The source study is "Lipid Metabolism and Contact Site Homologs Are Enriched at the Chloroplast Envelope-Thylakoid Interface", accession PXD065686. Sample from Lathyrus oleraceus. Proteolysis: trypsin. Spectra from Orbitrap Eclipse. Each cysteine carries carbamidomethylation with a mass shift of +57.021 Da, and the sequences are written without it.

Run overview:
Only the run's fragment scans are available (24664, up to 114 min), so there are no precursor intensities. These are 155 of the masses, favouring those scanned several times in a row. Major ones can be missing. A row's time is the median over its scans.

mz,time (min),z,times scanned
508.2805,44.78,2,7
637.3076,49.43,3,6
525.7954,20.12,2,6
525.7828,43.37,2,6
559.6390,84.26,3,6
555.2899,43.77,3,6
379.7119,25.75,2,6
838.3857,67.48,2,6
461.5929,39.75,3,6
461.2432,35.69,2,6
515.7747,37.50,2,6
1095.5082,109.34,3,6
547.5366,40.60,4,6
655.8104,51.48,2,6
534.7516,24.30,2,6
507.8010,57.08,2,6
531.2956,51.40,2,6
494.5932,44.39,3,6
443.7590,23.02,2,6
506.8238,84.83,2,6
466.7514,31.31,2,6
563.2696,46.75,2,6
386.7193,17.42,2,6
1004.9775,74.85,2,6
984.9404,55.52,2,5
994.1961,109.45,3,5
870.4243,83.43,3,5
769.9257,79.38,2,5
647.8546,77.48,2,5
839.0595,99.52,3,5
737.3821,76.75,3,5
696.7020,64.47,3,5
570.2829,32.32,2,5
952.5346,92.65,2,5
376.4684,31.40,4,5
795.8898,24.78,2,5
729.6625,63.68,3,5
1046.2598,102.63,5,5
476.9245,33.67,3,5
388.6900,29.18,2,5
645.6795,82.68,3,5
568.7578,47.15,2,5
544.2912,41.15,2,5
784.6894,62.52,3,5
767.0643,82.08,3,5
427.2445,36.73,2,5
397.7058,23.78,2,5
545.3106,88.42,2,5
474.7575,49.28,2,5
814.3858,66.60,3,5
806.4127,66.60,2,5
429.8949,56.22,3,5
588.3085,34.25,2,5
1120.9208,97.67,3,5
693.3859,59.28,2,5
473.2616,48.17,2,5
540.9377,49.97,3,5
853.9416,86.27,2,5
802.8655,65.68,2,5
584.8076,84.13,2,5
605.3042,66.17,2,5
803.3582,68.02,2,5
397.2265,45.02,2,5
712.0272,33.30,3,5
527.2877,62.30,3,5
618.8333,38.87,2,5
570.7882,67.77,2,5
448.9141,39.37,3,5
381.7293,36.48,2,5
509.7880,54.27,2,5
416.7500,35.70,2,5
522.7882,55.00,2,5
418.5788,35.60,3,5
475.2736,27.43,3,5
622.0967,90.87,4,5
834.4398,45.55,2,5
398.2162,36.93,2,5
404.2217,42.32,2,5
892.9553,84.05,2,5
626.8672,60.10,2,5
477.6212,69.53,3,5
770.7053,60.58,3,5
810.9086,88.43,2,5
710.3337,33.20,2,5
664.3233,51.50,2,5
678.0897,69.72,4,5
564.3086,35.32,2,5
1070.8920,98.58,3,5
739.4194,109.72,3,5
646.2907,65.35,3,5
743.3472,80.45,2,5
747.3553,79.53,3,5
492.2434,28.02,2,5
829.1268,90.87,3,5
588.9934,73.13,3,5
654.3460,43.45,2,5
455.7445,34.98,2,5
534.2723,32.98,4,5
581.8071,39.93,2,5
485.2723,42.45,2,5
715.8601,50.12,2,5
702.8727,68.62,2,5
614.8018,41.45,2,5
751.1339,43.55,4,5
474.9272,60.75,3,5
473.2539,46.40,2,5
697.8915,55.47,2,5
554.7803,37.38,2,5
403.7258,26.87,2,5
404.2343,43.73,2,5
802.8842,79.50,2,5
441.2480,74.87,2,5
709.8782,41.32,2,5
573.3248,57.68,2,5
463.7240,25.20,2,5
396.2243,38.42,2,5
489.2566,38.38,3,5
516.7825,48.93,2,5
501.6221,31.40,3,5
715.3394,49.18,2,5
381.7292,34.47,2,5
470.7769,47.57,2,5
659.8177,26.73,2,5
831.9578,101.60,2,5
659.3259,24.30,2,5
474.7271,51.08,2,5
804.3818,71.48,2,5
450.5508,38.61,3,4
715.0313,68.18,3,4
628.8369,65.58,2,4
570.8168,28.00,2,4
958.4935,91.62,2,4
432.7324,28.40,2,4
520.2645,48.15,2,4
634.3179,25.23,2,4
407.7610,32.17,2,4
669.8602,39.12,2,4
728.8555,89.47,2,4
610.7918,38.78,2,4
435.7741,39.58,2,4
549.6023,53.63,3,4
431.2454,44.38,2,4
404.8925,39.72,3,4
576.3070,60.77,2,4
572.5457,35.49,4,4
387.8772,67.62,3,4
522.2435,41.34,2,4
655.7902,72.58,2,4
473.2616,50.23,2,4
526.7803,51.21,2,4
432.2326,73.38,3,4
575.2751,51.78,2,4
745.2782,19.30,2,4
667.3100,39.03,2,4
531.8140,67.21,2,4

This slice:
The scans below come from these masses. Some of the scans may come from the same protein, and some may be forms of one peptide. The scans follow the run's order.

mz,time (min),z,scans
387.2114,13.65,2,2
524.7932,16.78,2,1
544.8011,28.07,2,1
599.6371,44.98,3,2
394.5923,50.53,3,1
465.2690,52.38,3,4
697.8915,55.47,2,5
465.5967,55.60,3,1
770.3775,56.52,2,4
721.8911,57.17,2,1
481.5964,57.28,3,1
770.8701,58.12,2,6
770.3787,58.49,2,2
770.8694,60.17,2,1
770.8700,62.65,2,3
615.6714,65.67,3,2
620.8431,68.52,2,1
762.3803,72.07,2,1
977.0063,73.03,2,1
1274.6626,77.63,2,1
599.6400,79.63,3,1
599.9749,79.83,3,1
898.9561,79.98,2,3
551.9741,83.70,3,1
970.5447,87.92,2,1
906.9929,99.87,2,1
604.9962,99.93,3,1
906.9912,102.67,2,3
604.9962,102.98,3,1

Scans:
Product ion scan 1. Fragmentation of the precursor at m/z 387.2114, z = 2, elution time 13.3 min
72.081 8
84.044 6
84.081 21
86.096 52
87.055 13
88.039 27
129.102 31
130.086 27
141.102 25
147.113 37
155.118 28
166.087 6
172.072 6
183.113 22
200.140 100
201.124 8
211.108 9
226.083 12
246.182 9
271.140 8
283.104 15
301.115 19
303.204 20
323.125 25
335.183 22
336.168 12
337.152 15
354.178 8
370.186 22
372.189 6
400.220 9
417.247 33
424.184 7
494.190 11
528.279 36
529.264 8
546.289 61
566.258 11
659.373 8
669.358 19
Interpretation: NIENGVK
Probability correct: 99%
Peak labels:
72.081 8 imm(V)
84.044 6 imm(E-H2O)
84.081 21 imm(K-NH3)
86.096 52 imm(L/I)
87.055 13 a(1)
88.039 27 none
129.102 31 y(1)-H2O
130.086 27 y(1)-NH3
141.102 25 none
147.113 37 y(1)
155.118 28 none
166.087 6 none
172.072 6 int NG
183.113 22 none
200.140 100 a(2)
201.124 8 none
211.108 9 b(2)-NH3
226.083 12 none
246.182 9 y(2)
271.140 8 int NGV
283.104 15 int ENG-H2O
301.115 19 int ENG
303.204 20 y(3)
323.125 25 none
335.183 22 none
336.168 12 none
337.152 15 none
354.178 8 none
370.186 22 none
372.189 6 none
400.220 9 y(4)-NH3
417.247 33 y(4)
424.184 7 none
494.190 11 none
528.279 36 y(5)-H2O
529.264 8 y(5)-NH3
546.289 61 y(5)
566.258 11 none
659.373 8 y(6)
669.358 19 none

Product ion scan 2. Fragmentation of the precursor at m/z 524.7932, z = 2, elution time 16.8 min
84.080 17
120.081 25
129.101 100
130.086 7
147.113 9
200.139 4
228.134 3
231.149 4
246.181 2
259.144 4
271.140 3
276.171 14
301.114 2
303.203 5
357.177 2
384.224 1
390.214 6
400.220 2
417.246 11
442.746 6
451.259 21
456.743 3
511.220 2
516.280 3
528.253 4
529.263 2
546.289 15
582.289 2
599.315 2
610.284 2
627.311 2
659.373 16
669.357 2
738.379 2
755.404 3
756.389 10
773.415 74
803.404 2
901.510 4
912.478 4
Against scan 1, this peptide measures about 275.16 Da heavier. Shared peaks include that scan's y(1), y(2), y(3), y(4), y(5) and y(6).
Interpretation: FKNIENGVK
Probability correct: 99%
Peak labels:
84.080 17 imm(K-NH3)
120.081 25 imm(F)
129.101 100 y(1)-H2O
130.086 7 y(1)-NH3
147.113 9 y(1)
200.139 4 int NI-CO
228.134 3 int NI
231.149 4 none
246.181 2 y(2)
259.144 4 b(2)-NH3
271.140 3 int NGV
276.171 14 b(2)
301.114 2 int ENG
303.203 5 y(3)
357.177 2 int NIE
384.224 1 none
390.214 6 b(3)
400.220 2 y(4)-NH3
417.246 11 y(4)
442.746 6 y(8)-NH3^2+
451.259 21 y(8)^2+
456.743 3 none
511.220 2 none
516.280 3 p-NH3^2+
528.253 4 none
529.263 2 y(5)-NH3
546.289 15 y(5)
582.289 2 none
599.315 2 none
610.284 2 none
627.311 2 none
659.373 16 y(6)
669.357 2 none
738.379 2 none
755.404 3 y(7)-H2O
756.389 10 y(7)-NH3
773.415 74 y(7)
803.404 2 b(7)
901.510 4 y(8)
912.478 4 none

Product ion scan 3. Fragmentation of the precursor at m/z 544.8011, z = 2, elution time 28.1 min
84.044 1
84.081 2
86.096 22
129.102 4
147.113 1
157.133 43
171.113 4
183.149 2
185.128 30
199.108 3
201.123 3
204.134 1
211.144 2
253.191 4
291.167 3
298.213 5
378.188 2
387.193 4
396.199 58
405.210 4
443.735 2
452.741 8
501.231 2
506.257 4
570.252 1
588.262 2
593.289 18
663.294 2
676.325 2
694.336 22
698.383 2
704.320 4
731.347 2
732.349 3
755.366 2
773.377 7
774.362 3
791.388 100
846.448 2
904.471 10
Interpretation: ALLPTSTNSGK
Probability correct: 99%
Peak labels:
84.044 1 none
84.081 2 imm(K-NH3)
86.096 22 imm(L/I)
129.102 4 y(1)-H2O
147.113 1 y(1)
157.133 43 a(2)
171.113 4 int PT-CO
183.149 2 int LP-CO
185.128 30 b(2)
199.108 3 int PT
201.123 3 none
204.134 1 y(2)
211.144 2 int LP
253.191 4 none
291.167 3 y(3)
298.213 5 b(3)
378.188 2 none
387.193 4 none
396.199 58 y(8)^2+
405.210 4 y(4)
443.735 2 y(9)-H2O^2+
452.741 8 y(9)^2+
501.231 2 int PTSTN
506.257 4 y(5)
570.252 1 none
588.262 2 int PTSTNS
593.289 18 y(6)
663.294 2 none
676.325 2 y(7)-H2O
694.336 22 y(7)
698.383 2 none
704.320 4 none
731.347 2 none
732.349 3 none
755.366 2 none
773.377 7 y(8)-H2O
774.362 3 y(8)-NH3
791.388 100 y(8)
846.448 2 none
904.471 10 y(9)

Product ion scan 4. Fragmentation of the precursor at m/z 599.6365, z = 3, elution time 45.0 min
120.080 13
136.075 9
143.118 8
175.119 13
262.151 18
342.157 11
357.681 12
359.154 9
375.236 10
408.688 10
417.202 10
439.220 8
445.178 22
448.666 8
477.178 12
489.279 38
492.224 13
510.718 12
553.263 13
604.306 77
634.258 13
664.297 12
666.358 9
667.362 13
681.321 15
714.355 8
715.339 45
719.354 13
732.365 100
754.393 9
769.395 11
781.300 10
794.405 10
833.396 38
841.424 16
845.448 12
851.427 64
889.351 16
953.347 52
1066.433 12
Interpretation: TRSM[Oxidation]LNNLGLQNYEK
Probability correct: 99%
Peak labels:
120.080 13 none
136.075 9 imm(Y)
143.118 8 none
175.119 13 none
262.151 18 none
342.157 11 none
357.681 12 none
359.154 9 none
375.236 10 none
408.688 10 b(7)-NH3^2+
417.202 10 b(7)^2+
439.220 8 y(3)
445.178 22 none
448.666 8 none
477.178 12 none
489.279 38 none
492.224 13 b(4)
510.718 12 none
553.263 13 y(4)
604.306 77 none
634.258 13 none
664.297 12 y(5)-NH3
666.358 9 none
667.362 13 none
681.321 15 y(5)
714.355 8 none
715.339 45 none
719.354 13 b(6)
732.365 100 none
754.393 9 none
769.395 11 b(7)-CH4SO
781.300 10 none
794.405 10 y(6)
833.396 38 b(7)
841.424 16 none
845.448 12 none
851.427 64 y(7)
889.351 16 none
953.347 52 none
1066.433 12 none
Likely also present: FGHYEM[Oxidation]DGLQDNLSR, 3+, precursor 599.93. Ions: 175.119 [y(1)]; 262.151 [y(2)]; 342.157 [b(3)]; 375.236 [y(3)]; 489.279 [y(4)]; 604.306 [y(5)]; 732.365 [y(6)]; 781.300 [b(6)]; 845.448 [y(7)]; 953.347 [b(8)]; 1066.433 [b(9)]

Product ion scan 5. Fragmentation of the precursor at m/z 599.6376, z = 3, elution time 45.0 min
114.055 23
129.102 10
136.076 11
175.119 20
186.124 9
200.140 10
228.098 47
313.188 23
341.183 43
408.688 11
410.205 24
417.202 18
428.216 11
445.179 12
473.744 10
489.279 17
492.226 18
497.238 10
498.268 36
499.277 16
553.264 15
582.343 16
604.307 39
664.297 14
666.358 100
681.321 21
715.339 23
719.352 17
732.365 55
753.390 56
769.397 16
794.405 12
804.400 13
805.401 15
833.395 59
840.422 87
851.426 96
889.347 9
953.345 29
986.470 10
Same precursor as scan 4 and at about the same time. Shared peaks include scan 4's b(4), b(6), b(7), b(7)^2+, y(4), y(5), y(6) and y(7).
Interpretation: TRSM[Oxidation]LNNLGLQNYEK
Probability correct: 99%
Peak labels:
114.055 23 none
129.102 10 y(1)-H2O
136.076 11 imm(Y)
175.119 20 none
186.124 9 none
200.140 10 none
228.098 47 none
313.188 23 none
341.183 43 none
408.688 11 b(7)-NH3^2+
410.205 24 none
417.202 18 b(7)^2+
428.216 11 none
445.179 12 none
473.744 10 b(8)^2+
489.279 17 none
492.226 18 b(4)
497.238 10 none
498.268 36 none
499.277 16 none
553.264 15 y(4)
582.343 16 none
604.307 39 none
664.297 14 y(5)-NH3
666.358 100 none
681.321 21 y(5)
715.339 23 none
719.352 17 b(6)
732.365 55 none
753.390 56 none
769.397 16 b(7)-CH4SO
794.405 12 y(6)
804.400 13 none
805.401 15 a(7)
833.395 59 b(7)
840.422 87 none
851.426 96 y(7)
889.347 9 none
953.345 29 none
986.470 10 b(9)-NH3
Likely also present: FGHYEM[Oxidation]DGLQDNLSR, 3+, precursor 599.93. Ions: 175.119 [y(1)]; 489.279 [y(4)]; 604.307 [y(5)]; 732.365 [y(6)]; 953.345 [b(8)]

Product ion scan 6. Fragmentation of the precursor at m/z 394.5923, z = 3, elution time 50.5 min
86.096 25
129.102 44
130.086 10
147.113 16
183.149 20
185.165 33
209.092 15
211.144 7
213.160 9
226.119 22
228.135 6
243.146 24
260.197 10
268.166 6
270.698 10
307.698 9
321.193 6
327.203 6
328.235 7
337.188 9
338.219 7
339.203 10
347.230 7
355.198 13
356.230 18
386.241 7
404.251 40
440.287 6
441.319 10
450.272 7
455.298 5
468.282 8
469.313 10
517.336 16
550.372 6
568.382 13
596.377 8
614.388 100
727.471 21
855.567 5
Interpretation: VLNKIPIGSLK
Probability correct: 99%
Peak labels:
86.096 25 imm(L/I)
129.102 44 y(1)-H2O
130.086 10 y(1)-NH3
147.113 16 y(1)
183.149 20 int IP-CO
185.165 33 a(2)
209.092 15 none
211.144 7 int IP
213.160 9 b(2)
226.119 22 none
228.135 6 int LN
243.146 24 int NK
260.197 10 y(2)
268.166 6 int PIG
270.698 10 none
307.698 9 y(6)^2+
321.193 6 none
327.203 6 b(3)
328.235 7 none
337.188 9 none
338.219 7 none
339.203 10 none
347.230 7 y(3)
355.198 13 int PIGS
356.230 18 int LNK
386.241 7 y(4)-H2O
404.251 40 y(4)
440.287 6 none
441.319 10 none
450.272 7 none
455.298 5 b(4)
468.282 8 int PIGSL
469.313 10 int LNKI
517.336 16 y(5)
550.372 6 b(5)-H2O
568.382 13 b(5)
596.377 8 y(6)-H2O
614.388 100 y(6)
727.471 21 y(7)
855.567 5 y(8)

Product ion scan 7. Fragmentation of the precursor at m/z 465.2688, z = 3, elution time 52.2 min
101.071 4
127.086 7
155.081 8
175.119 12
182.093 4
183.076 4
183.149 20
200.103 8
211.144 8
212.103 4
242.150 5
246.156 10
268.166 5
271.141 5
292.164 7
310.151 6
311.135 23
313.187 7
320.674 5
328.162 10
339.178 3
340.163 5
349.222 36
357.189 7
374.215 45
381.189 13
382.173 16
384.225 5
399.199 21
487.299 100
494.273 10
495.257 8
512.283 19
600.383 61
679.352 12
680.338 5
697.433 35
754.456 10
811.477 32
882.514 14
Interpretation: QAQALAGGPLIQAR
Probability correct: 99%
Peak labels:
101.071 4 a(1)
127.086 7 int GP-CO
155.081 8 int GP
175.119 12 y(1)
182.093 4 b(2)-H2O
183.076 4 b(2)-NH3
183.149 20 int PL-CO
200.103 8 b(2)
211.144 8 int PL
212.103 4 int GGP
242.150 5 int IQ
246.156 10 y(2)
268.166 5 int GPL
271.141 5 int AQA
292.164 7 none
310.151 6 b(3)-H2O
311.135 23 b(3)-NH3
313.187 7 int QAL
320.674 5 none
328.162 10 b(3)
339.178 3 none
340.163 5 none
349.222 36 y(6)^2+
357.189 7 y(3)-NH3
374.215 45 y(3)
381.189 13 b(4)-H2O
382.173 16 b(4)-NH3
384.225 5 int AQAL
399.199 21 b(4)
487.299 100 y(4)
494.273 10 b(5)-H2O
495.257 8 b(5)-NH3
512.283 19 b(5)
600.383 61 y(5)
679.352 12 b(8)-H2O
680.338 5 b(8)-NH3
697.433 35 y(6)
754.456 10 y(7)
811.477 32 y(8)
882.514 14 y(9)

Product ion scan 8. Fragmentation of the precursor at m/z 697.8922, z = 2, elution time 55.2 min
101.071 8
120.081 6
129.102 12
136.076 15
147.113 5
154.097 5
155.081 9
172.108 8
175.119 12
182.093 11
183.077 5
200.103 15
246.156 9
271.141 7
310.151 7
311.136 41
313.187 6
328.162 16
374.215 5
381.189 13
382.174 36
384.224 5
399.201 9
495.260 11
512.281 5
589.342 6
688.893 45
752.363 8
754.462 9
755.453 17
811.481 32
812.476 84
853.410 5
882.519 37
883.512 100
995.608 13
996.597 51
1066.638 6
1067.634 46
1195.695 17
Relative to scan 7, the neutral mass is about 0.99 Da heavier. Shared peaks include that scan's b(2), b(3), b(4), b(5), y(1) and y(2). Moved by the same mass: scan 7's y(7) to 755.453, y(8) to 812.476, y(9) to 883.512.
Interpretation: QAQALAGGPLIQ[Deamidated]AR
Probability correct: 65%
Next best: another sequence or form - 35%
Peak labels:
101.071 8 a(1)
120.081 6 none
129.102 12 none
136.076 15 none
147.113 5 none
154.097 5 none
155.081 9 int GP
172.108 8 a(2)
175.119 12 y(1)
182.093 11 b(2)-H2O
183.077 5 b(2)-NH3
200.103 15 b(2)
246.156 9 y(2)
271.141 7 int AQA
310.151 7 b(3)-H2O
311.136 41 b(3)-NH3
313.187 6 int QAL
328.162 16 b(3)
374.215 5 none
381.189 13 b(4)-H2O
382.174 36 b(4)-NH3
384.224 5 int AQAL
399.201 9 b(4)
495.260 11 b(5)-NH3
512.281 5 b(5)
589.342 6 none
688.893 45 p-H2O^2+
752.363 8 none
754.462 9 none
755.453 17 y(7)
811.481 32 none
812.476 84 y(8)
853.410 5 none
882.519 37 none
883.512 100 y(9)
995.608 13 none
996.597 51 y(10)
1066.638 6 none
1067.634 46 y(11)
1195.695 17 y(12)

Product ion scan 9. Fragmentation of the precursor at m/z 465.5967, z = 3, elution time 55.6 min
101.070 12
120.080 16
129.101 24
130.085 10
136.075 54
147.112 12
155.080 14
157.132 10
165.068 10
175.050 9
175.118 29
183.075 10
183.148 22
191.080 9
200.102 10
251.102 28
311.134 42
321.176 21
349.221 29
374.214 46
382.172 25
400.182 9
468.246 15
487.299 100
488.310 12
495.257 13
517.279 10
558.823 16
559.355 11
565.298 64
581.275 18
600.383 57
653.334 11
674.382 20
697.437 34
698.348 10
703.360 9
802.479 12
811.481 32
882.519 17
Against scan 7, this peptide measures about 0.98 Da heavier. Recurring here: that scan's y(1), y(3), y(4), y(5), y(6), y(6)^2+, y(8) and y(9). Shifted by that mass: scan 7's b(4) to 400.182.
Interpretation: Q[Deamidated]AQALAGGPLIQAR
Probability correct: 75%
Next best: QAQ[Deamidated]ALAGGPLIQAR - 20%
Peak labels for the leading candidate:
101.070 12 imm(Q)
120.080 16 none
129.101 24 none
130.085 10 none
136.075 54 none
147.112 12 none
155.080 14 int GP
157.132 10 none
165.068 10 none
175.050 9 none
175.118 29 y(1)
183.075 10 b(2)-H2O
183.148 22 none
191.080 9 none
200.102 10 int AQ
251.102 28 none
311.134 42 b(3)-H2O
321.176 21 none
349.221 29 y(6)^2+
374.214 46 y(3)
382.172 25 b(4)-H2O
400.182 9 b(4)
468.246 15 none
487.299 100 y(4)
488.310 12 none
495.257 13 b(5)-H2O
517.279 10 none
558.823 16 none
559.355 11 none
565.298 64 none
581.275 18 none
600.383 57 y(5)
653.334 11 none
674.382 20 none
697.437 34 y(6)
698.348 10 b(8)
703.360 9 none
802.479 12 none
811.481 32 y(8)
882.519 17 y(9)

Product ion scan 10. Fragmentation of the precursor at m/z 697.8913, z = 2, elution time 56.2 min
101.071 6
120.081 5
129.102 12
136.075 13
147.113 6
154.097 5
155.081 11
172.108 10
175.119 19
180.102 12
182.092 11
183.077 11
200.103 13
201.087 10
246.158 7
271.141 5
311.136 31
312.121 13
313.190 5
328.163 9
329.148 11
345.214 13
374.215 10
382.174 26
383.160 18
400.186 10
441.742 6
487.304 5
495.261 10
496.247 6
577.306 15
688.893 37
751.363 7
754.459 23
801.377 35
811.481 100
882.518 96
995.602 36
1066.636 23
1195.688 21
Compared with scan 7, the neutral mass is about 0.98 Da heavier. The peaks in common include that scan's b(2), y(1), y(2), y(3), y(4), y(7), y(8) and y(9). Moved by the same mass: that scan's b(3) to 329.148, b(4) to 400.186.
Interpretation: QAQ[Deamidated]ALAGGPLIQAR
Probability correct: 99%
Peak labels:
101.071 6 a(1)
120.081 5 none
129.102 12 none
136.075 13 none
147.113 6 none
154.097 5 none
155.081 11 int GP
172.108 10 a(2)
175.119 19 y(1)
180.102 12 none
182.092 11 b(2)-H2O
183.077 11 b(2)-NH3
200.103 13 b(2)
201.087 10 int AQ[Deamidated]
246.158 7 y(2)
271.141 5 none
311.136 31 b(3)-H2O
312.121 13 b(3)-NH3
313.190 5 int IQA
328.163 9 none
329.148 11 b(3)
345.214 13 none
374.215 10 y(3)
382.174 26 b(4)-H2O
383.160 18 b(4)-NH3
400.186 10 b(4)
441.742 6 none
487.304 5 y(4)
495.261 10 b(5)-H2O
496.247 6 b(5)-NH3
577.306 15 none
688.893 37 p-H2O^2+
751.363 7 none
754.459 23 y(7)
801.377 35 none
811.481 100 y(8)
882.518 96 y(9)
995.602 36 y(10)
1066.636 23 y(11)
1195.688 21 y(12)

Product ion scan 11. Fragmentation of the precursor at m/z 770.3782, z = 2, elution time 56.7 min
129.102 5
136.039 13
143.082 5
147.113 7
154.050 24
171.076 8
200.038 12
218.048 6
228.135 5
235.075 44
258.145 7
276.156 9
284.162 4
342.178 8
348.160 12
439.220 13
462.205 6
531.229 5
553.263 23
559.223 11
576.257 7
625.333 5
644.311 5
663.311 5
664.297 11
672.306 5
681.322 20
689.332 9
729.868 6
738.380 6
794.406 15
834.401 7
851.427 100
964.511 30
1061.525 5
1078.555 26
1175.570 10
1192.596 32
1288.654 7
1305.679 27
Compared with scan 4, the neutral mass is about 257.15 Da lighter. Recurring here: that scan's y(3), y(4), y(5), y(6) and y(7). Moved by the same mass: scan 4's b(4) to 235.075 (b(2) here), b(6) to 462.205 (b(4) here).
Interpretation: SM[Oxidation]LNNLGLQNYEK
Probability correct: 99%
Peak labels:
129.102 5 y(1)-H2O
136.039 13 none
143.082 5 none
147.113 7 y(1)
154.050 24 none
171.076 8 b(2)-CH4SO
200.038 12 none
218.048 6 none
228.135 5 int LN
235.075 44 b(2)
258.145 7 y(2)-H2O
276.156 9 y(2)
284.162 4 b(3)-CH4SO
342.178 8 int LNN
348.160 12 b(3)
439.220 13 y(3)
462.205 6 b(4)
531.229 5 none
553.263 23 y(4)
559.223 11 b(5)-NH3
576.257 7 none
625.333 5 b(6)-CH4SO
644.311 5 none
663.311 5 y(5)-H2O
664.297 11 y(5)-NH3
672.306 5 b(6)-NH3
681.322 20 y(5)
689.332 9 b(6)
729.868 6 none
738.380 6 p-CH4SO^2+
794.406 15 y(6)
834.401 7 y(7)-NH3
851.427 100 y(7)
964.511 30 y(8)
1061.525 5 y(9)-NH3
1078.555 26 y(9)
1175.570 10 y(10)-NH3
1192.596 32 y(10)
1288.654 7 y(11)-NH3
1305.679 27 y(11)

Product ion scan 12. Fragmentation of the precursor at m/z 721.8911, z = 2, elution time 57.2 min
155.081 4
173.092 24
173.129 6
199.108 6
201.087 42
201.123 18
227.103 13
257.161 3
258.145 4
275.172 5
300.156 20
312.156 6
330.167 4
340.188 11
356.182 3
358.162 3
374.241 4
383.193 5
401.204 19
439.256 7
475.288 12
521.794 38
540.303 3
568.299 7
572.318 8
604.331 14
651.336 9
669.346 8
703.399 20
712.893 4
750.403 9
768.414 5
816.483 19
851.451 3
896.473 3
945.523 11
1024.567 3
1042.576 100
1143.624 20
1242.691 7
Interpretation: AEVTPEIVETVQK
Probability correct: 99%
Peak labels:
155.081 4 none
173.092 24 a(2)
173.129 6 int VT-CO
199.108 6 int TP
201.087 42 b(2)
201.123 18 int VT
227.103 13 int PE
257.161 3 y(2)-H2O
258.145 4 y(2)-NH3
275.172 5 y(2)
300.156 20 b(3)
312.156 6 int EVT-H2O
330.167 4 int EVT
340.188 11 int PEI
356.182 3 none
358.162 3 none
374.241 4 y(3)
383.193 5 b(4)-H2O
401.204 19 b(4)
439.256 7 int PEIV
475.288 12 y(4)
521.794 38 y(9)^2+
540.303 3 none
568.299 7 int PEIVE
572.318 8 y(10)^2+
604.331 14 y(5)
651.336 9 none
669.346 8 int PEIVET
703.399 20 y(6)
712.893 4 none
750.403 9 none
768.414 5 none
816.483 19 y(7)
851.451 3 none
896.473 3 none
945.523 11 y(8)
1024.567 3 y(9)-H2O
1042.576 100 y(9)
1143.624 20 y(10)
1242.691 7 y(11)

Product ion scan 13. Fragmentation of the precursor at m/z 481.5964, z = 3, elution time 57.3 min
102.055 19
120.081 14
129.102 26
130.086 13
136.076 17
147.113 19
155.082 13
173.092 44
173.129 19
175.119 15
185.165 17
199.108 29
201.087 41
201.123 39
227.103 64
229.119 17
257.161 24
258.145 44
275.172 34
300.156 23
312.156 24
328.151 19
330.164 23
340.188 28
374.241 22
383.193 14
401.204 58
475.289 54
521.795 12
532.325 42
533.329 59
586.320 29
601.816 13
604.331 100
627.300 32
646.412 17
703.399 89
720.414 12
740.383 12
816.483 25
Same neutral mass as scan 12, at another charge and at about the same time. Recurring here: scan 12's b(4), y(2), y(3), y(4), y(5), y(6), y(7) and y(9)^2+.
Interpretation: AEVTPEIVETVQK
Probability correct: 99%
Peak labels:
102.055 19 imm(E)
120.081 14 none
129.102 26 y(1)-H2O
130.086 13 y(1)-NH3
136.076 17 none
147.113 19 y(1)
155.082 13 none
173.092 44 a(2)
173.129 19 int VT-CO
175.119 15 none
185.165 17 none
199.108 29 int TP
201.087 41 b(2)
201.123 39 int VT
227.103 64 int PE
229.119 17 int EV
257.161 24 y(2)-H2O
258.145 44 y(2)-NH3
275.172 34 y(2)
300.156 23 b(3)
312.156 24 int EVT-H2O
328.151 19 int TPE
330.164 23 int EVT
340.188 28 int PEI
374.241 22 y(3)
383.193 14 b(4)-H2O
401.204 58 b(4)
475.289 54 y(4)
521.795 12 y(9)^2+
532.325 42 none
533.329 59 none
586.320 29 y(5)-H2O
601.816 13 none
604.331 100 y(5)
627.300 32 b(6)
646.412 17 none
703.399 89 y(6)
720.414 12 none
740.383 12 b(7)
816.483 25 y(7)

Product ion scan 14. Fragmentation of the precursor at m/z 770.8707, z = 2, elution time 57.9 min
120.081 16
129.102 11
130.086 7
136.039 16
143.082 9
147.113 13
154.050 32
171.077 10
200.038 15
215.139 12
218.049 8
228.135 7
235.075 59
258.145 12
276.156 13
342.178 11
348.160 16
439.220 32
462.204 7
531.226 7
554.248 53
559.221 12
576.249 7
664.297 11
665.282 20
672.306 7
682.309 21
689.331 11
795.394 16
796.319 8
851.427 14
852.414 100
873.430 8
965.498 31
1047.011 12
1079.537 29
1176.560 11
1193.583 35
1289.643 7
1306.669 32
Compared with scan 11, the neutral mass is about 0.99 Da heavier. Shared peaks include scan 11's b(2), b(3), b(4), b(6), y(1), y(2) and y(3). Moved by the same mass: scan 11's y(4) to 554.248, y(5) to 682.309, y(6) to 795.394, y(7) to 852.414, y(8) to 965.498.
Interpretation: SM[Oxidation]LNNLGLQN[Deamidated]YEK
Probability correct: 99%
Peak labels:
120.081 16 none
129.102 11 y(1)-H2O
130.086 7 y(1)-NH3
136.039 16 none
143.082 9 none
147.113 13 y(1)
154.050 32 none
171.077 10 b(2)-CH4SO
200.038 15 none
215.139 12 none
218.049 8 none
228.135 7 int LN
235.075 59 b(2)
258.145 12 y(2)-H2O
276.156 13 y(2)
342.178 11 int LNN
348.160 16 b(3)
439.220 32 y(3)
462.204 7 b(4)
531.226 7 none
554.248 53 y(4)
559.221 12 b(5)-NH3
576.249 7 b(5)
664.297 11 y(5)-H2O
665.282 20 y(5)-NH3
672.306 7 b(6)-NH3
682.309 21 y(5)
689.331 11 b(6)
795.394 16 y(6)
796.319 8 none
851.427 14 none
852.414 100 y(7)
873.430 8 none
965.498 31 y(8)
1047.011 12 none
1079.537 29 y(9)
1176.560 11 y(10)-NH3
1193.583 35 y(10)
1289.643 7 y(11)-NH3
1306.669 32 y(11)

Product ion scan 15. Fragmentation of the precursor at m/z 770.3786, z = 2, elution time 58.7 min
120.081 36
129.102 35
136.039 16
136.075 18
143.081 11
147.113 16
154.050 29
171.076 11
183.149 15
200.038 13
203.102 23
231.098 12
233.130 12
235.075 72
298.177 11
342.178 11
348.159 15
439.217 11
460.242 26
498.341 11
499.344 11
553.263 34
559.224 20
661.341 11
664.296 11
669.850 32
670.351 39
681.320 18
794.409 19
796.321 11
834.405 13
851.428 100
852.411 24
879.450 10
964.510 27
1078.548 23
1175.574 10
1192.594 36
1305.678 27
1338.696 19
Same precursor as scan 11, but 2 min later. The peaks in common include that scan's y(4), y(5), y(6), y(7), y(8), y(9), y(10) and y(11).
Interpretation: SM[Oxidation]LNNLGLQNYEK
Probability correct: 99%
Peak labels:
120.081 36 none
129.102 35 y(1)-H2O
136.039 16 none
136.075 18 imm(Y)
143.081 11 none
147.113 16 y(1)
154.050 29 none
171.076 11 b(2)-CH4SO
183.149 15 none
200.038 13 none
203.102 23 none
231.098 12 none
233.130 12 none
235.075 72 b(2)
298.177 11 none
342.178 11 int LNN
348.159 15 b(3)
439.217 11 y(3)
460.242 26 none
498.341 11 none
499.344 11 none
553.263 34 y(4)
559.224 20 b(5)-NH3
661.341 11 none
664.296 11 y(5)-NH3
669.850 32 none
670.351 39 none
681.320 18 y(5)
794.409 19 y(6)
796.321 11 none
834.405 13 y(7)-NH3
851.428 100 y(7)
852.411 24 none
879.450 10 none
964.510 27 y(8)
1078.548 23 y(9)
1175.574 10 y(10)-NH3
1192.594 36 y(10)
1305.678 27 y(11)
1338.696 19 none

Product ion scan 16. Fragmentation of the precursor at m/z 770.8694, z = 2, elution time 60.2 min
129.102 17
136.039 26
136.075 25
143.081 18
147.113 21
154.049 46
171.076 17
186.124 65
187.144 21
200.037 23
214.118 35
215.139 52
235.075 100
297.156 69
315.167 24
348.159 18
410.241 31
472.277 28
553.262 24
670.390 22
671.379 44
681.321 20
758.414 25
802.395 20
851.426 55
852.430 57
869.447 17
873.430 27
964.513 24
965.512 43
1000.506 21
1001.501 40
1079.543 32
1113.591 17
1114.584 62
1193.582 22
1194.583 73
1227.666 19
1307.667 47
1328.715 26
The same precursor as scan 14, but 2 min later. A modification may sit on another residue here, which would move the fragments between the two sites. The peaks in common include that scan's b(2), b(3), y(1), y(9) and y(10).
Interpretation: SM[Oxidation]LNN[Deamidated]LGLQNYEK
Probability correct: 95%
Peak labels:
129.102 17 y(1)-H2O
136.039 26 none
136.075 25 imm(Y)
143.081 18 none
147.113 21 y(1)
154.049 46 none
171.076 17 b(2)-CH4SO
186.124 65 none
187.144 21 none
200.037 23 none
214.118 35 none
215.139 52 none
235.075 100 b(2)
297.156 69 none
315.167 24 none
348.159 18 b(3)
410.241 31 none
472.277 28 none
553.262 24 y(4)
670.390 22 none
671.379 44 none
681.321 20 y(5)
758.414 25 none
802.395 20 none
851.426 55 y(7)
852.430 57 y(7) isotope
869.447 17 none
873.430 27 none
964.513 24 y(8)
965.512 43 none
1000.506 21 none
1001.501 40 none
1079.543 32 y(9)
1113.591 17 none
1114.584 62 none
1193.582 22 y(10)
1194.583 73 none
1227.666 19 none
1307.667 47 none
1328.715 26 none

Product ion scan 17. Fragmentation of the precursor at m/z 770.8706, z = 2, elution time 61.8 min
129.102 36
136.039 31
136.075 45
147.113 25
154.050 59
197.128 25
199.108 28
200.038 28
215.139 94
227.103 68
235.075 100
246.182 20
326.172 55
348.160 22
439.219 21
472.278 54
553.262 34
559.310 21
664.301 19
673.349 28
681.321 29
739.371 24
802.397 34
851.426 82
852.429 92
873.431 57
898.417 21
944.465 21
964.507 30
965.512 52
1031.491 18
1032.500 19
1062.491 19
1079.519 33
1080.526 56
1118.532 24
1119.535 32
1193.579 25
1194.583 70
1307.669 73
Same precursor as scan 14, but 4 min later. A modification may sit on another residue here, which would move the fragments between the two sites. Recurring here: scan 14's b(2), b(3), y(1), y(3) and y(10).
Interpretation: SM[Oxidation]LNN[Deamidated]LGLQNYEK
Probability correct: 85%
Next best: SM[Oxidation]LN[Deamidated]NLGLQNYEK - 15%
Peak labels for the leading candidate:
129.102 36 y(1)-H2O
136.039 31 none
136.075 45 imm(Y)
147.113 25 y(1)
154.050 59 none
197.128 25 none
199.108 28 none
200.038 28 none
215.139 94 none
227.103 68 none
235.075 100 b(2)
246.182 20 none
326.172 55 none
348.160 22 b(3)
439.219 21 y(3)
472.278 54 none
553.262 34 y(4)
559.310 21 none
664.301 19 none
673.349 28 none
681.321 29 y(5)
739.371 24 none
802.397 34 none
851.426 82 y(7)
852.429 92 none
873.431 57 none
898.417 21 none
944.465 21 none
964.507 30 y(8)
965.512 52 none
1031.491 18 none
1032.500 19 none
1062.491 19 none
1079.519 33 none
1080.526 56 none
1118.532 24 none
1119.535 32 none
1193.579 25 y(10)
1194.583 70 none
1307.669 73 none

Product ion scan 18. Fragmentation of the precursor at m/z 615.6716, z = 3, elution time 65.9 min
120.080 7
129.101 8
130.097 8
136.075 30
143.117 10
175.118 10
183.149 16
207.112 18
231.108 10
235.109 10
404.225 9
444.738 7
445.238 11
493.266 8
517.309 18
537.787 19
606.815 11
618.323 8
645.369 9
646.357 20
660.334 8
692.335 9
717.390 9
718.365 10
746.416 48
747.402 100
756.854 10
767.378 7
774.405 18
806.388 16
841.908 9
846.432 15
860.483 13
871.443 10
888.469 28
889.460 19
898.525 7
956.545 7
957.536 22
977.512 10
Interpretation: GLPHQIQNPITQ[Deamidated]IQTR
Probability correct: 65%
Next best: another sequence or form - 35%
Peak labels:
120.080 7 none
129.101 8 none
130.097 8 none
136.075 30 none
143.117 10 a(2)
175.118 10 y(1)
183.149 16 none
207.112 18 none
231.108 10 none
235.109 10 none
404.225 9 y(3)
444.738 7 b(8)^2+
445.238 11 none
493.266 8 b(9)^2+
517.309 18 y(4)
537.787 19 none
606.815 11 none
618.323 8 none
645.369 9 none
646.357 20 none
660.334 8 none
692.335 9 none
717.390 9 none
718.365 10 int PHQIQN
746.416 48 none
747.402 100 y(6)
756.854 10 none
767.378 7 none
774.405 18 none
806.388 16 none
841.908 9 none
846.432 15 none
860.483 13 y(7)
871.443 10 b(8)-NH3
888.469 28 b(8)
889.460 19 none
898.525 7 none
956.545 7 none
957.536 22 y(8)
977.512 10 none

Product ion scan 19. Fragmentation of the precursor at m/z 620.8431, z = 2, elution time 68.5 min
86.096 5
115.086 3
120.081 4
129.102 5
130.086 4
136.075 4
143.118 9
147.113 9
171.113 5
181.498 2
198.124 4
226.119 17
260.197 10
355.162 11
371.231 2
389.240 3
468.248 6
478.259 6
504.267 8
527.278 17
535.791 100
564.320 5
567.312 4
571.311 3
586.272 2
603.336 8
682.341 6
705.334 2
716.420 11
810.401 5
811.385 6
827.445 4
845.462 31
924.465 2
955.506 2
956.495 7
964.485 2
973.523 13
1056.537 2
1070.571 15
Interpretation: VAPQELVDEIK
Probability correct: 99%
Peak labels:
86.096 5 imm(L/I)
115.086 3 none
120.081 4 none
129.102 5 y(1)-H2O
130.086 4 y(1)-NH3
136.075 4 none
143.118 9 a(2)
147.113 9 y(1)
171.113 5 b(2)
181.498 2 none
198.124 4 int PQ-CO
226.119 17 int PQ
260.197 10 y(2)
355.162 11 int PQE
371.231 2 y(3)-H2O
389.240 3 y(3)
468.248 6 int PQEL
478.259 6 y(8)-H2O^2+
504.267 8 y(4)
527.278 17 y(9)-NH3^2+
535.791 100 y(9)^2+
564.320 5 none
567.312 4 int PQELV
571.311 3 y(10)^2+
586.272 2 none
603.336 8 y(5)
682.341 6 int PQELVD
705.334 2 none
716.420 11 y(6)
810.401 5 none
811.385 6 none
827.445 4 y(7)-H2O
845.462 31 y(7)
924.465 2 none
955.506 2 y(8)-H2O
956.495 7 y(8)-NH3
964.485 2 none
973.523 13 y(8)
1056.537 2 none
1070.571 15 y(9)

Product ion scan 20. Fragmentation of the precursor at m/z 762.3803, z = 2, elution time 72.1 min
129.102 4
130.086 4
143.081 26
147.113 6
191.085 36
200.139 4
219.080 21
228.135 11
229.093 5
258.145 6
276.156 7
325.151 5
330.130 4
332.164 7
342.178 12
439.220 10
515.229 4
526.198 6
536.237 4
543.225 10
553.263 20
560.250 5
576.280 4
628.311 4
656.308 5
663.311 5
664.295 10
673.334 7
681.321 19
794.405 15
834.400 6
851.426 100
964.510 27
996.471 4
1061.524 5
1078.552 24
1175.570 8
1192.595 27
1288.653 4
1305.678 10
Relative to scan 11, the neutral mass is about 16.00 Da lighter. The peaks in common include that scan's y(4), y(5), y(6), y(7), y(8), y(9), y(10) and y(11). Shifted by that mass: scan 11's b(2) to 219.080, b(3) to 332.164, b(6) to 673.334.
Interpretation: SMLNNLGLQNYEK
Probability correct: 99%
Peak labels:
129.102 4 y(1)-H2O
130.086 4 y(1)-NH3
143.081 26 none
147.113 6 y(1)
191.085 36 a(2)
200.139 4 int LN-CO
219.080 21 b(2)
228.135 11 int LN
229.093 5 int NN
258.145 6 y(2)-H2O
276.156 7 y(2)
325.151 5 none
330.130 4 none
332.164 7 b(3)
342.178 12 int LNN
439.220 10 y(3)
515.229 4 none
526.198 6 none
536.237 4 y(4)-NH3
543.225 10 b(5)-NH3
553.263 20 y(4)
560.250 5 b(5)
576.280 4 none
628.311 4 none
656.308 5 b(6)-NH3
663.311 5 y(5)-H2O
664.295 10 y(5)-NH3
673.334 7 b(6)
681.321 19 y(5)
794.405 15 y(6)
834.400 6 y(7)-NH3
851.426 100 y(7)
964.510 27 y(8)
996.471 4 none
1061.524 5 y(9)-NH3
1078.552 24 y(9)
1175.570 8 y(10)-NH3
1192.595 27 y(10)
1288.653 4 y(11)-NH3
1305.678 10 y(11)

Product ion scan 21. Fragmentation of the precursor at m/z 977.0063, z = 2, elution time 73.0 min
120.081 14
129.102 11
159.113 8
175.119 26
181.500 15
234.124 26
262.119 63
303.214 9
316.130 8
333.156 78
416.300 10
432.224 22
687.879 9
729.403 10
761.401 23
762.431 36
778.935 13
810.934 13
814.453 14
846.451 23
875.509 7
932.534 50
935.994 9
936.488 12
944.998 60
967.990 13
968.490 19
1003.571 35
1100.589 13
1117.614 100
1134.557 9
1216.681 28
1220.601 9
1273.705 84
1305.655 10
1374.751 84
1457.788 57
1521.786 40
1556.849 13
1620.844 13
Interpretation: NFAVM[Oxidation]TGVNAGISCVLKR
Probability correct: 99%
Peak labels:
120.081 14 imm(F)
129.102 11 none
159.113 8 none
175.119 26 y(1)
181.500 15 none
234.124 26 a(2)
262.119 63 b(2)
303.214 9 y(2)
316.130 8 b(3)-NH3
333.156 78 b(3)
416.300 10 y(3)
432.224 22 b(4)
687.879 9 y(13)^2+
729.403 10 y(14)-CH4SO^2+
761.401 23 y(14)^2+
762.431 36 y(6)
778.935 13 y(15)-CH4SO^2+
810.934 13 y(15)^2+
814.453 14 y(16)-CH4SO^2+
846.451 23 y(16)^2+
875.509 7 y(7)
932.534 50 y(8)
935.994 9 none
936.488 12 none
944.998 60 none
967.990 13 none
968.490 19 p-NH3^2+
1003.571 35 y(9)
1100.589 13 y(10)-NH3
1117.614 100 y(10)
1134.557 9 none
1216.681 28 y(11)
1220.601 9 none
1273.705 84 y(12)
1305.655 10 none
1374.751 84 y(13)
1457.788 57 y(14)-CH4SO
1521.786 40 y(14)
1556.849 13 y(15)-CH4SO
1620.844 13 y(15)

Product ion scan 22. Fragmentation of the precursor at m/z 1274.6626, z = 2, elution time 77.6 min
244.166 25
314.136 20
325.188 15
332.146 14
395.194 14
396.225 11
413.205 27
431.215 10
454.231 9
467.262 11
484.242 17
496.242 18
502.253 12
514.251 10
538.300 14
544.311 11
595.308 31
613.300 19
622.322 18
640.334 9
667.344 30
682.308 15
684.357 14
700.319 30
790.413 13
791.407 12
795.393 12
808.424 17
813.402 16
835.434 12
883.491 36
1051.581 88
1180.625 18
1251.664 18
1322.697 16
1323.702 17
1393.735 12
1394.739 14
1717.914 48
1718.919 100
Interpretation: TETVAESIPVQAAAEPAPEINSVPK
Probability correct: 99%
Peak labels:
244.166 25 y(2)
314.136 20 b(3)-H2O
325.188 15 int PVQ
332.146 14 b(3)
395.194 14 int EPAP
396.225 11 int PVQA
413.205 27 b(4)-H2O
431.215 10 b(4)
454.231 9 int PEIN
467.262 11 int PVQAA
484.242 17 b(5)-H2O
496.242 18 none
502.253 12 b(5)
514.251 10 none
538.300 14 int PVQAAA
544.311 11 y(5)
595.308 31 none
613.300 19 none
622.322 18 int PAPEIN
640.334 9 int PEINSV
667.344 30 none
682.308 15 none
684.357 14 none
700.319 30 b(7)-H2O
790.413 13 none
791.407 12 none
795.393 12 none
808.424 17 none
813.402 16 b(8)-H2O
835.434 12 none
883.491 36 y(8)
1051.581 88 y(10)
1180.625 18 y(11)
1251.664 18 y(12)
1322.697 16 y(13)
1323.702 17 y(13) isotope
1393.735 12 y(14)
1394.739 14 y(14) isotope
1717.914 48 y(17)
1718.919 100 none

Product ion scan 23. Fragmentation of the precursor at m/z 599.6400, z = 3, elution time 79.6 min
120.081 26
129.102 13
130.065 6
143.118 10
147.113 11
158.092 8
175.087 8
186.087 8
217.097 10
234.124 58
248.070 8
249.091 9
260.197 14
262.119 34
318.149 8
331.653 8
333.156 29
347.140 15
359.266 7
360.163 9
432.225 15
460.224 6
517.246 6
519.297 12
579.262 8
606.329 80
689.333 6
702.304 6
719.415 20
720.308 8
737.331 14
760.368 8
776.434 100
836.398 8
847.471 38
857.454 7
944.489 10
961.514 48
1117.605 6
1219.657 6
Against scan 21, the neutral mass is about 156.10 Da lighter. Shared peaks include scan 21's b(2), b(3) and b(4). Shifted by that mass: that scan's y(2) to 147.113 (y(1) here), y(3) to 260.197 (y(2) here), y(6) to 606.329 (y(5) here), y(7) to 719.415 (y(6) here), y(8) to 776.434 (y(7) here).
Interpretation: NFAVM[Oxidation]TGVNAGISCVLK
Probability correct: 99%
Peak labels:
120.081 26 imm(F)
129.102 13 y(1)-H2O
130.065 6 none
143.118 10 none
147.113 11 y(1)
158.092 8 int NA-CO
175.087 8 none
186.087 8 int NA
217.097 10 none
234.124 58 a(2)
248.070 8 int SC
249.091 9 int M[Oxidation]T
260.197 14 y(2)
262.119 34 b(2)
318.149 8 int AVM[Oxidation]
331.653 8 none
333.156 29 b(3)
347.140 15 int SCV
359.266 7 y(3)
360.163 9 none
432.225 15 b(4)
460.224 6 int ISCV
517.246 6 none
519.297 12 y(4)
579.262 8 b(5)
606.329 80 y(5)
689.333 6 none
702.304 6 none
719.415 20 y(6)
720.308 8 b(7)-NH3
737.331 14 b(7)
760.368 8 none
776.434 100 y(7)
836.398 8 b(8)
847.471 38 y(8)
857.454 7 none
944.489 10 y(9)-NH3
961.514 48 y(9)
1117.605 6 y(11)
1219.657 6 none

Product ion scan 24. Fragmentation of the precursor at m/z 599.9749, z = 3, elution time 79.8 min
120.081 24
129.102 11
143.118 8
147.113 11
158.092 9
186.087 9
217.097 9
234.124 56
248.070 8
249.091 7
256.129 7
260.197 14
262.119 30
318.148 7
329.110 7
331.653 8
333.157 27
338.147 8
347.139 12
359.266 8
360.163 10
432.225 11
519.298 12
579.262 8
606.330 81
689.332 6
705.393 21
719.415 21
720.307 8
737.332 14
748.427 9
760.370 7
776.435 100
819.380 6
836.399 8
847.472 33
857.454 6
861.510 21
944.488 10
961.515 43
Interpretation: NFAVM[Oxidation]TGVNAGISCVLK isolated at M+1
Probability correct: 99%
Peak labels:
120.081 24 imm(F)
129.102 11 y(1)-H2O
143.118 8 none
147.113 11 y(1)
158.092 9 int NA-CO
186.087 9 int NA
217.097 9 none
234.124 56 a(2)
248.070 8 int SC
249.091 7 int M[Oxidation]T
256.129 7 none
260.197 14 y(2)
262.119 30 b(2)
318.148 7 int AVM[Oxidation]
329.110 7 none
331.653 8 none
333.157 27 b(3)
338.147 8 none
347.139 12 int SCV
359.266 8 y(3)
360.163 10 none
432.225 11 b(4)
519.298 12 y(4)
579.262 8 b(5)
606.330 81 y(5)
689.332 6 none
705.393 21 none
719.415 21 y(6)
720.307 8 b(7)-NH3
737.332 14 b(7)
748.427 9 none
760.370 7 none
776.435 100 y(7)
819.380 6 b(8)-NH3
836.399 8 b(8)
847.472 33 y(8)
857.454 6 none
861.510 21 none
944.488 10 y(9)-NH3
961.515 43 y(9)

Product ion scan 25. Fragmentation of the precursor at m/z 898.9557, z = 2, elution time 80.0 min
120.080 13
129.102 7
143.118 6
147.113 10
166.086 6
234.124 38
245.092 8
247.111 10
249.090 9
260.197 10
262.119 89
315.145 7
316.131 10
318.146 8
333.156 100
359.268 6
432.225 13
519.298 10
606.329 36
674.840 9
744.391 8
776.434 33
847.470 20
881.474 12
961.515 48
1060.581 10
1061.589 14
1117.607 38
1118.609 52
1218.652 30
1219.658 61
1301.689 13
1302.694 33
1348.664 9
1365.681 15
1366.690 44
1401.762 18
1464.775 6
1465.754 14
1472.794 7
The same neutral mass as scan 23, at another charge and at about the same time. The peaks in common include scan 23's y(2), y(3), y(4), y(5), y(7), y(8), y(9) and y(11).
Interpretation: NFAVM[Oxidation]TGVNAGISCVLK
Probability correct: 99%
Peak labels:
120.080 13 imm(F)
129.102 7 y(1)-H2O
143.118 6 none
147.113 10 y(1)
166.086 6 none
234.124 38 a(2)
245.092 8 b(2)-NH3
247.111 10 int VM[Oxidation]
249.090 9 int M[Oxidation]T
260.197 10 y(2)
262.119 89 b(2)
315.145 7 b(3)-H2O
316.131 10 b(3)-NH3
318.146 8 int AVM[Oxidation]
333.156 100 b(3)
359.268 6 y(3)
432.225 13 b(4)
519.298 10 y(4)
606.329 36 y(5)
674.840 9 y(13)-NH3^2+
744.391 8 none
776.434 33 y(7)
847.470 20 y(8)
881.474 12 none
961.515 48 y(9)
1060.581 10 y(10)
1061.589 14 none
1117.607 38 y(11)
1118.609 52 y(11) isotope
1218.652 30 y(12)
1219.658 61 none
1301.689 13 y(13)-CH4SO
1302.694 33 none
1348.664 9 y(13)-NH3
1365.681 15 y(13)
1366.690 44 none
1401.762 18 none
1464.775 6 none
1465.754 14 none
1472.794 7 none

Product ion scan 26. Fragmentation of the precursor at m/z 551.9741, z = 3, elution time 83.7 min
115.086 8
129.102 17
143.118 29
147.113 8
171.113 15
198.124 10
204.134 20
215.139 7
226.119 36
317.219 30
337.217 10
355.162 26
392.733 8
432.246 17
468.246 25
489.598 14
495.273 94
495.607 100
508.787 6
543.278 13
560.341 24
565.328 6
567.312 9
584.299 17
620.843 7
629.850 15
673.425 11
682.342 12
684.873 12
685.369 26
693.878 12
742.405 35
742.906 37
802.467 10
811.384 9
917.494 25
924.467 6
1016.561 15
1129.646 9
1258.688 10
Compared with scan 19, the neutral mass is about 413.23 Da heavier. The peaks in common include that scan's b(2) and y(1). Moved by the same mass: scan 19's y(2) to 673.425 (y(6) here), y(3) to 802.467 (y(7) here), y(4) to 917.494 (y(8) here), y(5) to 1016.561 (y(9) here), y(6) to 1129.646 (y(10) here).
Interpretation: VAPQELVDEIKDIGK
Probability correct: 99%
Peak labels:
115.086 8 none
129.102 17 y(1)-H2O
143.118 29 a(2)
147.113 8 y(1)
171.113 15 b(2)
198.124 10 int PQ-CO
204.134 20 y(2)
215.139 7 none
226.119 36 int PQ
317.219 30 y(3)
337.217 10 y(6)^2+
355.162 26 int PQE
392.733 8 y(7)-H2O^2+
432.246 17 y(4)
468.246 25 int PQEL
489.598 14 none
495.273 94 y(13)^3+
495.607 100 y(13)^3+ isotope
508.787 6 y(9)^2+
543.278 13 none
560.341 24 y(5)
565.328 6 y(10)^2+
567.312 9 int PQELV
584.299 17 none
620.843 7 y(11)-H2O^2+
629.850 15 y(11)^2+
673.425 11 y(6)
682.342 12 int PQELVD
684.873 12 y(12)-H2O^2+
685.369 26 y(12)-NH3^2+
693.878 12 y(12)^2+
742.405 35 y(13)^2+
742.906 37 y(13)^2+ isotope
802.467 10 y(7)
811.384 9 none
917.494 25 y(8)
924.467 6 none
1016.561 15 y(9)
1129.646 9 y(10)
1258.688 10 y(11)

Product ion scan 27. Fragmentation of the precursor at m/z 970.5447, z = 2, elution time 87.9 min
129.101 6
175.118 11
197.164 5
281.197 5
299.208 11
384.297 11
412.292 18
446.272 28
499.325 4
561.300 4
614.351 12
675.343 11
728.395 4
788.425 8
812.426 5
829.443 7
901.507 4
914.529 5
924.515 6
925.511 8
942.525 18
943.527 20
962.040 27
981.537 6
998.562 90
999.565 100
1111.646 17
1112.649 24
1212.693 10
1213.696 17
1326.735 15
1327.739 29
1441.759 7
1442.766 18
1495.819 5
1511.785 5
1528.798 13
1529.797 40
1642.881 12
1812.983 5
Interpretation: KGLLSDNTLPLLNDSALR
Probability correct: 99%
Peak labels:
129.101 6 none
175.118 11 y(1)
197.164 5 none
281.197 5 b(3)-H2O
299.208 11 b(3)
384.297 11 a(4)
412.292 18 b(4)
446.272 28 y(4)
499.325 4 b(5)
561.300 4 y(5)
614.351 12 b(6)
675.343 11 y(6)
728.395 4 b(7)
788.425 8 y(7)
812.426 5 none
829.443 7 b(8)
901.507 4 y(8)
914.529 5 a(9)
924.515 6 b(9)-H2O
925.511 8 none
942.525 18 b(9)
943.527 20 b(9) isotope
962.040 27 p-NH3^2+
981.537 6 y(9)-NH3
998.562 90 y(9)
999.565 100 y(9) isotope
1111.646 17 y(10)
1112.649 24 y(10) isotope
1212.693 10 y(11)
1213.696 17 none
1326.735 15 y(12)
1327.739 29 none
1441.759 7 y(13)
1442.766 18 none
1495.819 5 none
1511.785 5 none
1528.798 13 y(14)
1529.797 40 none
1642.881 12 none
1812.983 5 none

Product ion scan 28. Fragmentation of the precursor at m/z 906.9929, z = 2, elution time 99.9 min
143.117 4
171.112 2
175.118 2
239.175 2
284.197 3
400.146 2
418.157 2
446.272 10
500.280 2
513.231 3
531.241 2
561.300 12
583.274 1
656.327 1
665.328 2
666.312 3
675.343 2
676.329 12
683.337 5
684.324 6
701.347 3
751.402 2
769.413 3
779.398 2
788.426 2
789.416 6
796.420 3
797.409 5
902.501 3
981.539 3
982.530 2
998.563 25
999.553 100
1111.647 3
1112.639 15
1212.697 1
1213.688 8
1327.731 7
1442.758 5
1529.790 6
Against scan 27, the neutral mass is about 127.10 Da lighter. The peaks in common include scan 27's y(1), y(4) and y(5).
Interpretation: GLLSDNTLPLLN[Deamidated]DSALR
Probability correct: 98%
Peak labels:
143.117 4 a(2)
171.112 2 b(2)
175.118 2 y(1)
239.175 2 none
284.197 3 b(3)
400.146 2 none
418.157 2 int SDNT
446.272 10 y(4)
500.280 2 y(9)^2+
513.231 3 none
531.241 2 none
561.300 12 y(5)
583.274 1 b(6)-NH3
656.327 1 none
665.328 2 none
666.312 3 none
675.343 2 none
676.329 12 y(6)
683.337 5 b(7)-H2O
684.324 6 b(7)-NH3
701.347 3 b(7)
751.402 2 none
769.413 3 none
779.398 2 none
788.426 2 none
789.416 6 y(7)
796.420 3 b(8)-H2O
797.409 5 b(8)-NH3
902.501 3 y(8)
981.539 3 y(9)-H2O
982.530 2 y(9)-NH3
998.563 25 none
999.553 100 y(9)
1111.647 3 none
1112.639 15 y(10)
1212.697 1 none
1213.688 8 y(11)
1327.731 7 y(12)
1442.758 5 y(13)
1529.790 6 y(14)

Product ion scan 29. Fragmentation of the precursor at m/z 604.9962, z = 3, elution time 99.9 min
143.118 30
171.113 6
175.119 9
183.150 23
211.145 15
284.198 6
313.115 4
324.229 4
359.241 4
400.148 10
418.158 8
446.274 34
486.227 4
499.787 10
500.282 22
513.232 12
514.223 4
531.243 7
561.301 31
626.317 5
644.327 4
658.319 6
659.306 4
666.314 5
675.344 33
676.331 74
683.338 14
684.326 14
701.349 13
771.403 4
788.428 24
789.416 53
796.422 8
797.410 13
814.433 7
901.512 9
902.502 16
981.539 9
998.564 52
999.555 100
The same neutral mass as scan 28, at another charge and at about the same time. The peaks in common include that scan's y(1), y(4), y(5), y(6), y(7), y(8), y(9) and y(9)^2+.
Interpretation: GLLSDNTLPLLN[Deamidated]DSALR
Probability correct: 95%
Peak labels:
143.118 30 a(2)
171.113 6 b(2)
175.119 9 y(1)
183.150 23 int LP-CO
211.145 15 int LP
284.198 6 b(3)
313.115 4 none
324.229 4 int LPL
359.241 4 y(3)
400.148 10 none
418.158 8 int SDNT
446.274 34 y(4)
486.227 4 none
499.787 10 none
500.282 22 y(9)^2+
513.232 12 none
514.223 4 none
531.243 7 none
561.301 31 y(5)
626.317 5 none
644.327 4 none
658.319 6 y(6)-H2O
659.306 4 y(6)-NH3
666.314 5 none
675.344 33 none
676.331 74 y(6)
683.338 14 b(7)-H2O
684.326 14 b(7)-NH3
701.349 13 b(7)
771.403 4 y(7)-H2O
788.428 24 none
789.416 53 y(7)
796.422 8 b(8)-H2O
797.410 13 b(8)-NH3
814.433 7 b(8)
901.512 9 none
902.502 16 y(8)
981.539 9 y(9)-H2O
998.564 52 none
999.555 100 y(9)

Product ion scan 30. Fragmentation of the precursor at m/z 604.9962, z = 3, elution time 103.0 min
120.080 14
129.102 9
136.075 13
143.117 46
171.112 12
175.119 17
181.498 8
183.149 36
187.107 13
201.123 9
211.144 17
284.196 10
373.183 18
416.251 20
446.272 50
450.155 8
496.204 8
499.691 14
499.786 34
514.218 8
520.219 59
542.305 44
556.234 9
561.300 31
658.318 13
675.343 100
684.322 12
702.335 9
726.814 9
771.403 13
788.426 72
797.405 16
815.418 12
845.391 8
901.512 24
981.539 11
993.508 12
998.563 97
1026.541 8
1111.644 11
Same precursor as scan 29, but 3 min later. A modification may sit on another residue here, which would move the fragments between the two sites. Shared peaks include scan 29's b(2), b(3), y(1), y(4) and y(5).
Interpretation: GLLSDN[Deamidated]TLPLLNDSALR
Probability correct: 90%
Peak labels:
120.080 14 none
129.102 9 none
136.075 13 none
143.117 46 a(2)
171.112 12 b(2)
175.119 17 y(1)
181.498 8 none
183.149 36 int LP-CO
187.107 13 none
201.123 9 int LS
211.144 17 int LP
284.196 10 b(3)
373.183 18 none
416.251 20 none
446.272 50 y(4)
450.155 8 none
496.204 8 none
499.691 14 none
499.786 34 y(9)^2+
514.218 8 none
520.219 59 none
542.305 44 none
556.234 9 none
561.300 31 y(5)
658.318 13 y(6)-NH3
675.343 100 y(6)
684.322 12 b(7)-H2O
702.335 9 b(7)
726.814 9 none
771.403 13 y(7)-NH3
788.426 72 y(7)
797.405 16 b(8)-H2O
815.418 12 b(8)
845.391 8 none
901.512 24 y(8)
981.539 11 y(9)-NH3
993.508 12 none
998.563 97 y(9)
1026.541 8 none
1111.644 11 y(10)

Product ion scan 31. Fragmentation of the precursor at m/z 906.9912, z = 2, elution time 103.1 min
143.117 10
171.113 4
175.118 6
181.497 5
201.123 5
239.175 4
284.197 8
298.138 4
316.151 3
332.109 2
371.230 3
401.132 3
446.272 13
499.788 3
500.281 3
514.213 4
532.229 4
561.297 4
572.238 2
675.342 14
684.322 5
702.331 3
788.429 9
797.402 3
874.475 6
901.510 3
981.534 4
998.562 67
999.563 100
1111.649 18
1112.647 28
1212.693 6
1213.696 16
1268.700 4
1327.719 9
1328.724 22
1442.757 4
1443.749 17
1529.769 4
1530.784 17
Same neutral mass as scan 29, at another charge, but 3 min later. A modification may sit on another residue here, which would move the fragments between the two sites. Recurring here: scan 29's b(2), b(3), y(1), y(4) and y(5).
Interpretation: GLLSDN[Deamidated]TLPLLNDSALR
Probability correct: 98%
Peak labels:
143.117 10 a(2)
171.113 4 b(2)
175.118 6 y(1)
181.497 5 none
201.123 5 int LS
239.175 4 none
284.197 8 b(3)
298.138 4 int LSD-H2O
316.151 3 int LSD
332.109 2 int DN[Deamidated]T
371.230 3 b(4)
401.132 3 none
446.272 13 y(4)
499.788 3 y(9)^2+
500.281 3 none
514.213 4 none
532.229 4 none
561.297 4 y(5)
572.238 2 none
675.342 14 y(6)
684.322 5 b(7)-H2O
702.331 3 b(7)
788.429 9 y(7)
797.402 3 b(8)-H2O
874.475 6 none
901.510 3 y(8)
981.534 4 y(9)-NH3
998.562 67 y(9)
999.563 100 none
1111.649 18 y(10)
1112.647 28 none
1212.693 6 y(11)
1213.696 16 none
1268.700 4 none
1327.719 9 y(12)
1328.724 22 none
1442.757 4 y(13)
1443.749 17 none
1529.769 4 y(14)
1530.784 17 none

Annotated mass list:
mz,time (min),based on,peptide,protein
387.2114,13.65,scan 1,NIENGVK,SAM domain-containing protein (A0A9D4WM32)
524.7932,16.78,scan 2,FKNIENGVK,SAM domain-containing protein (A0A9D4WM32)
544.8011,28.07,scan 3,ALLPTSTNSGK,Rhodanese-like domain-containing protein 4 (A0A9D5ARR1)
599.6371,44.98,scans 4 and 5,TRSM[Oxidation]LNNLGLQNYEK,SAM domain-containing protein (A0A9D4WM32)
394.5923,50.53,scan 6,VLNKIPIGSLK,Reticulon-like protein (A0A9D4XIC9)
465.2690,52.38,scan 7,QAQALAGGPLIQAR,SAM domain-containing protein (A0A9D4WM32)
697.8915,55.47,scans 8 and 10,QAQ[Deamidated]ALAGGPLIQAR,SAM domain-containing protein (A0A9D4WM32)
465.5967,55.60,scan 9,Q[Deamidated]AQALAGGPLIQAR (site uncertain),SAM domain-containing protein (A0A9D4WM32)
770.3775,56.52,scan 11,SM[Oxidation]LNNLGLQNYEK,SAM domain-containing protein (A0A9D4WM32)
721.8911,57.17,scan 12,AEVTPEIVETVQK,Rhodanese-like domain-containing protein 4 (A0A9D5ARR1)
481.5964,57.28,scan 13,AEVTPEIVETVQK,Rhodanese-like domain-containing protein 4 (A0A9D5ARR1)
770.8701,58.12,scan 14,SM[Oxidation]LNNLGLQN[Deamidated]YEK,SAM domain-containing protein (A0A9D4WM32)
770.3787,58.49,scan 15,SM[Oxidation]LNNLGLQNYEK,SAM domain-containing protein (A0A9D4WM32)
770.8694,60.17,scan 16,SM[Oxidation]LNN[Deamidated]LGLQNYEK,SAM domain-containing protein (A0A9D4WM32)
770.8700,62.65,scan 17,SM[Oxidation]LNN[Deamidated]LGLQNYEK (site uncertain),SAM domain-containing protein (A0A9D4WM32)
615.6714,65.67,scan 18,GLPHQIQNPITQ[Deamidated]IQTR (uncertain),"SAM domain-containing protein (A0A9D4WM32), if the peptide is right"
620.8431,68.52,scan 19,VAPQELVDEIK,Rhodanese-like domain-containing protein 4 (A0A9D5ARR1)
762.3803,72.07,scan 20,SMLNNLGLQNYEK,SAM domain-containing protein (A0A9D4WM32)
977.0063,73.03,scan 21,NFAVM[Oxidation]TGVNAGISCVLKR,SAM domain-containing protein (A0A9D4WM32)
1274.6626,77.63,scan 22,TETVAESIPVQAAAEPAPEINSVPK,Rhodanese-like domain-containing protein 4 (A0A9D5ARR1)
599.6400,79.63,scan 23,NFAVM[Oxidation]TGVNAGISCVLK,SAM domain-containing protein (A0A9D4WM32)
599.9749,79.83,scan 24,NFAVM[Oxidation]TGVNAGISCVLK isolated at M+1,SAM domain-containing protein (A0A9D4WM32)
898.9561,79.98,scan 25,NFAVM[Oxidation]TGVNAGISCVLK,SAM domain-containing protein (A0A9D4WM32)
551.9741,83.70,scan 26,VAPQELVDEIKDIGK,Rhodanese-like domain-containing protein 4 (A0A9D5ARR1)
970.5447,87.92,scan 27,KGLLSDNTLPLLNDSALR,SAM domain-containing protein (A0A9D4WM32)
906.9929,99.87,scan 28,GLLSDNTLPLLN[Deamidated]DSALR,SAM domain-containing protein (A0A9D4WM32)
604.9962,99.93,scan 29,GLLSDNTLPLLN[Deamidated]DSALR,SAM domain-containing protein (A0A9D4WM32)
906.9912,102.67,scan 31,GLLSDN[Deamidated]TLPLLNDSALR,SAM domain-containing protein (A0A9D4WM32)
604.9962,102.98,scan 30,GLLSDN[Deamidated]TLPLLNDSALR,SAM domain-containing protein (A0A9D4WM32)

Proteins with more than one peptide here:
- Scans 1, 2, 4, 5, 7, 9, 10, 11, 14, 15, 16, 17, 20, 21, 23, 24, 25, 27, 28, 29, 30 and 31: 9 peptides of SAM domain-containing protein (KIW84_052208, A0A9D4WM32). These scans cover residues 33-41, 100-131, 202-216 and 220-237 of its 270 residues. Scans 8 and 18 may belong here too.
- Scans 3, 12, 13, 19, 22 and 26: 5 peptides of Rhodanese-like domain-containing protein 4 (KIW84_045442, A0A9D5ARR1). These scans cover residues 344-369, 391-403 and 433-457 of its 492 residues.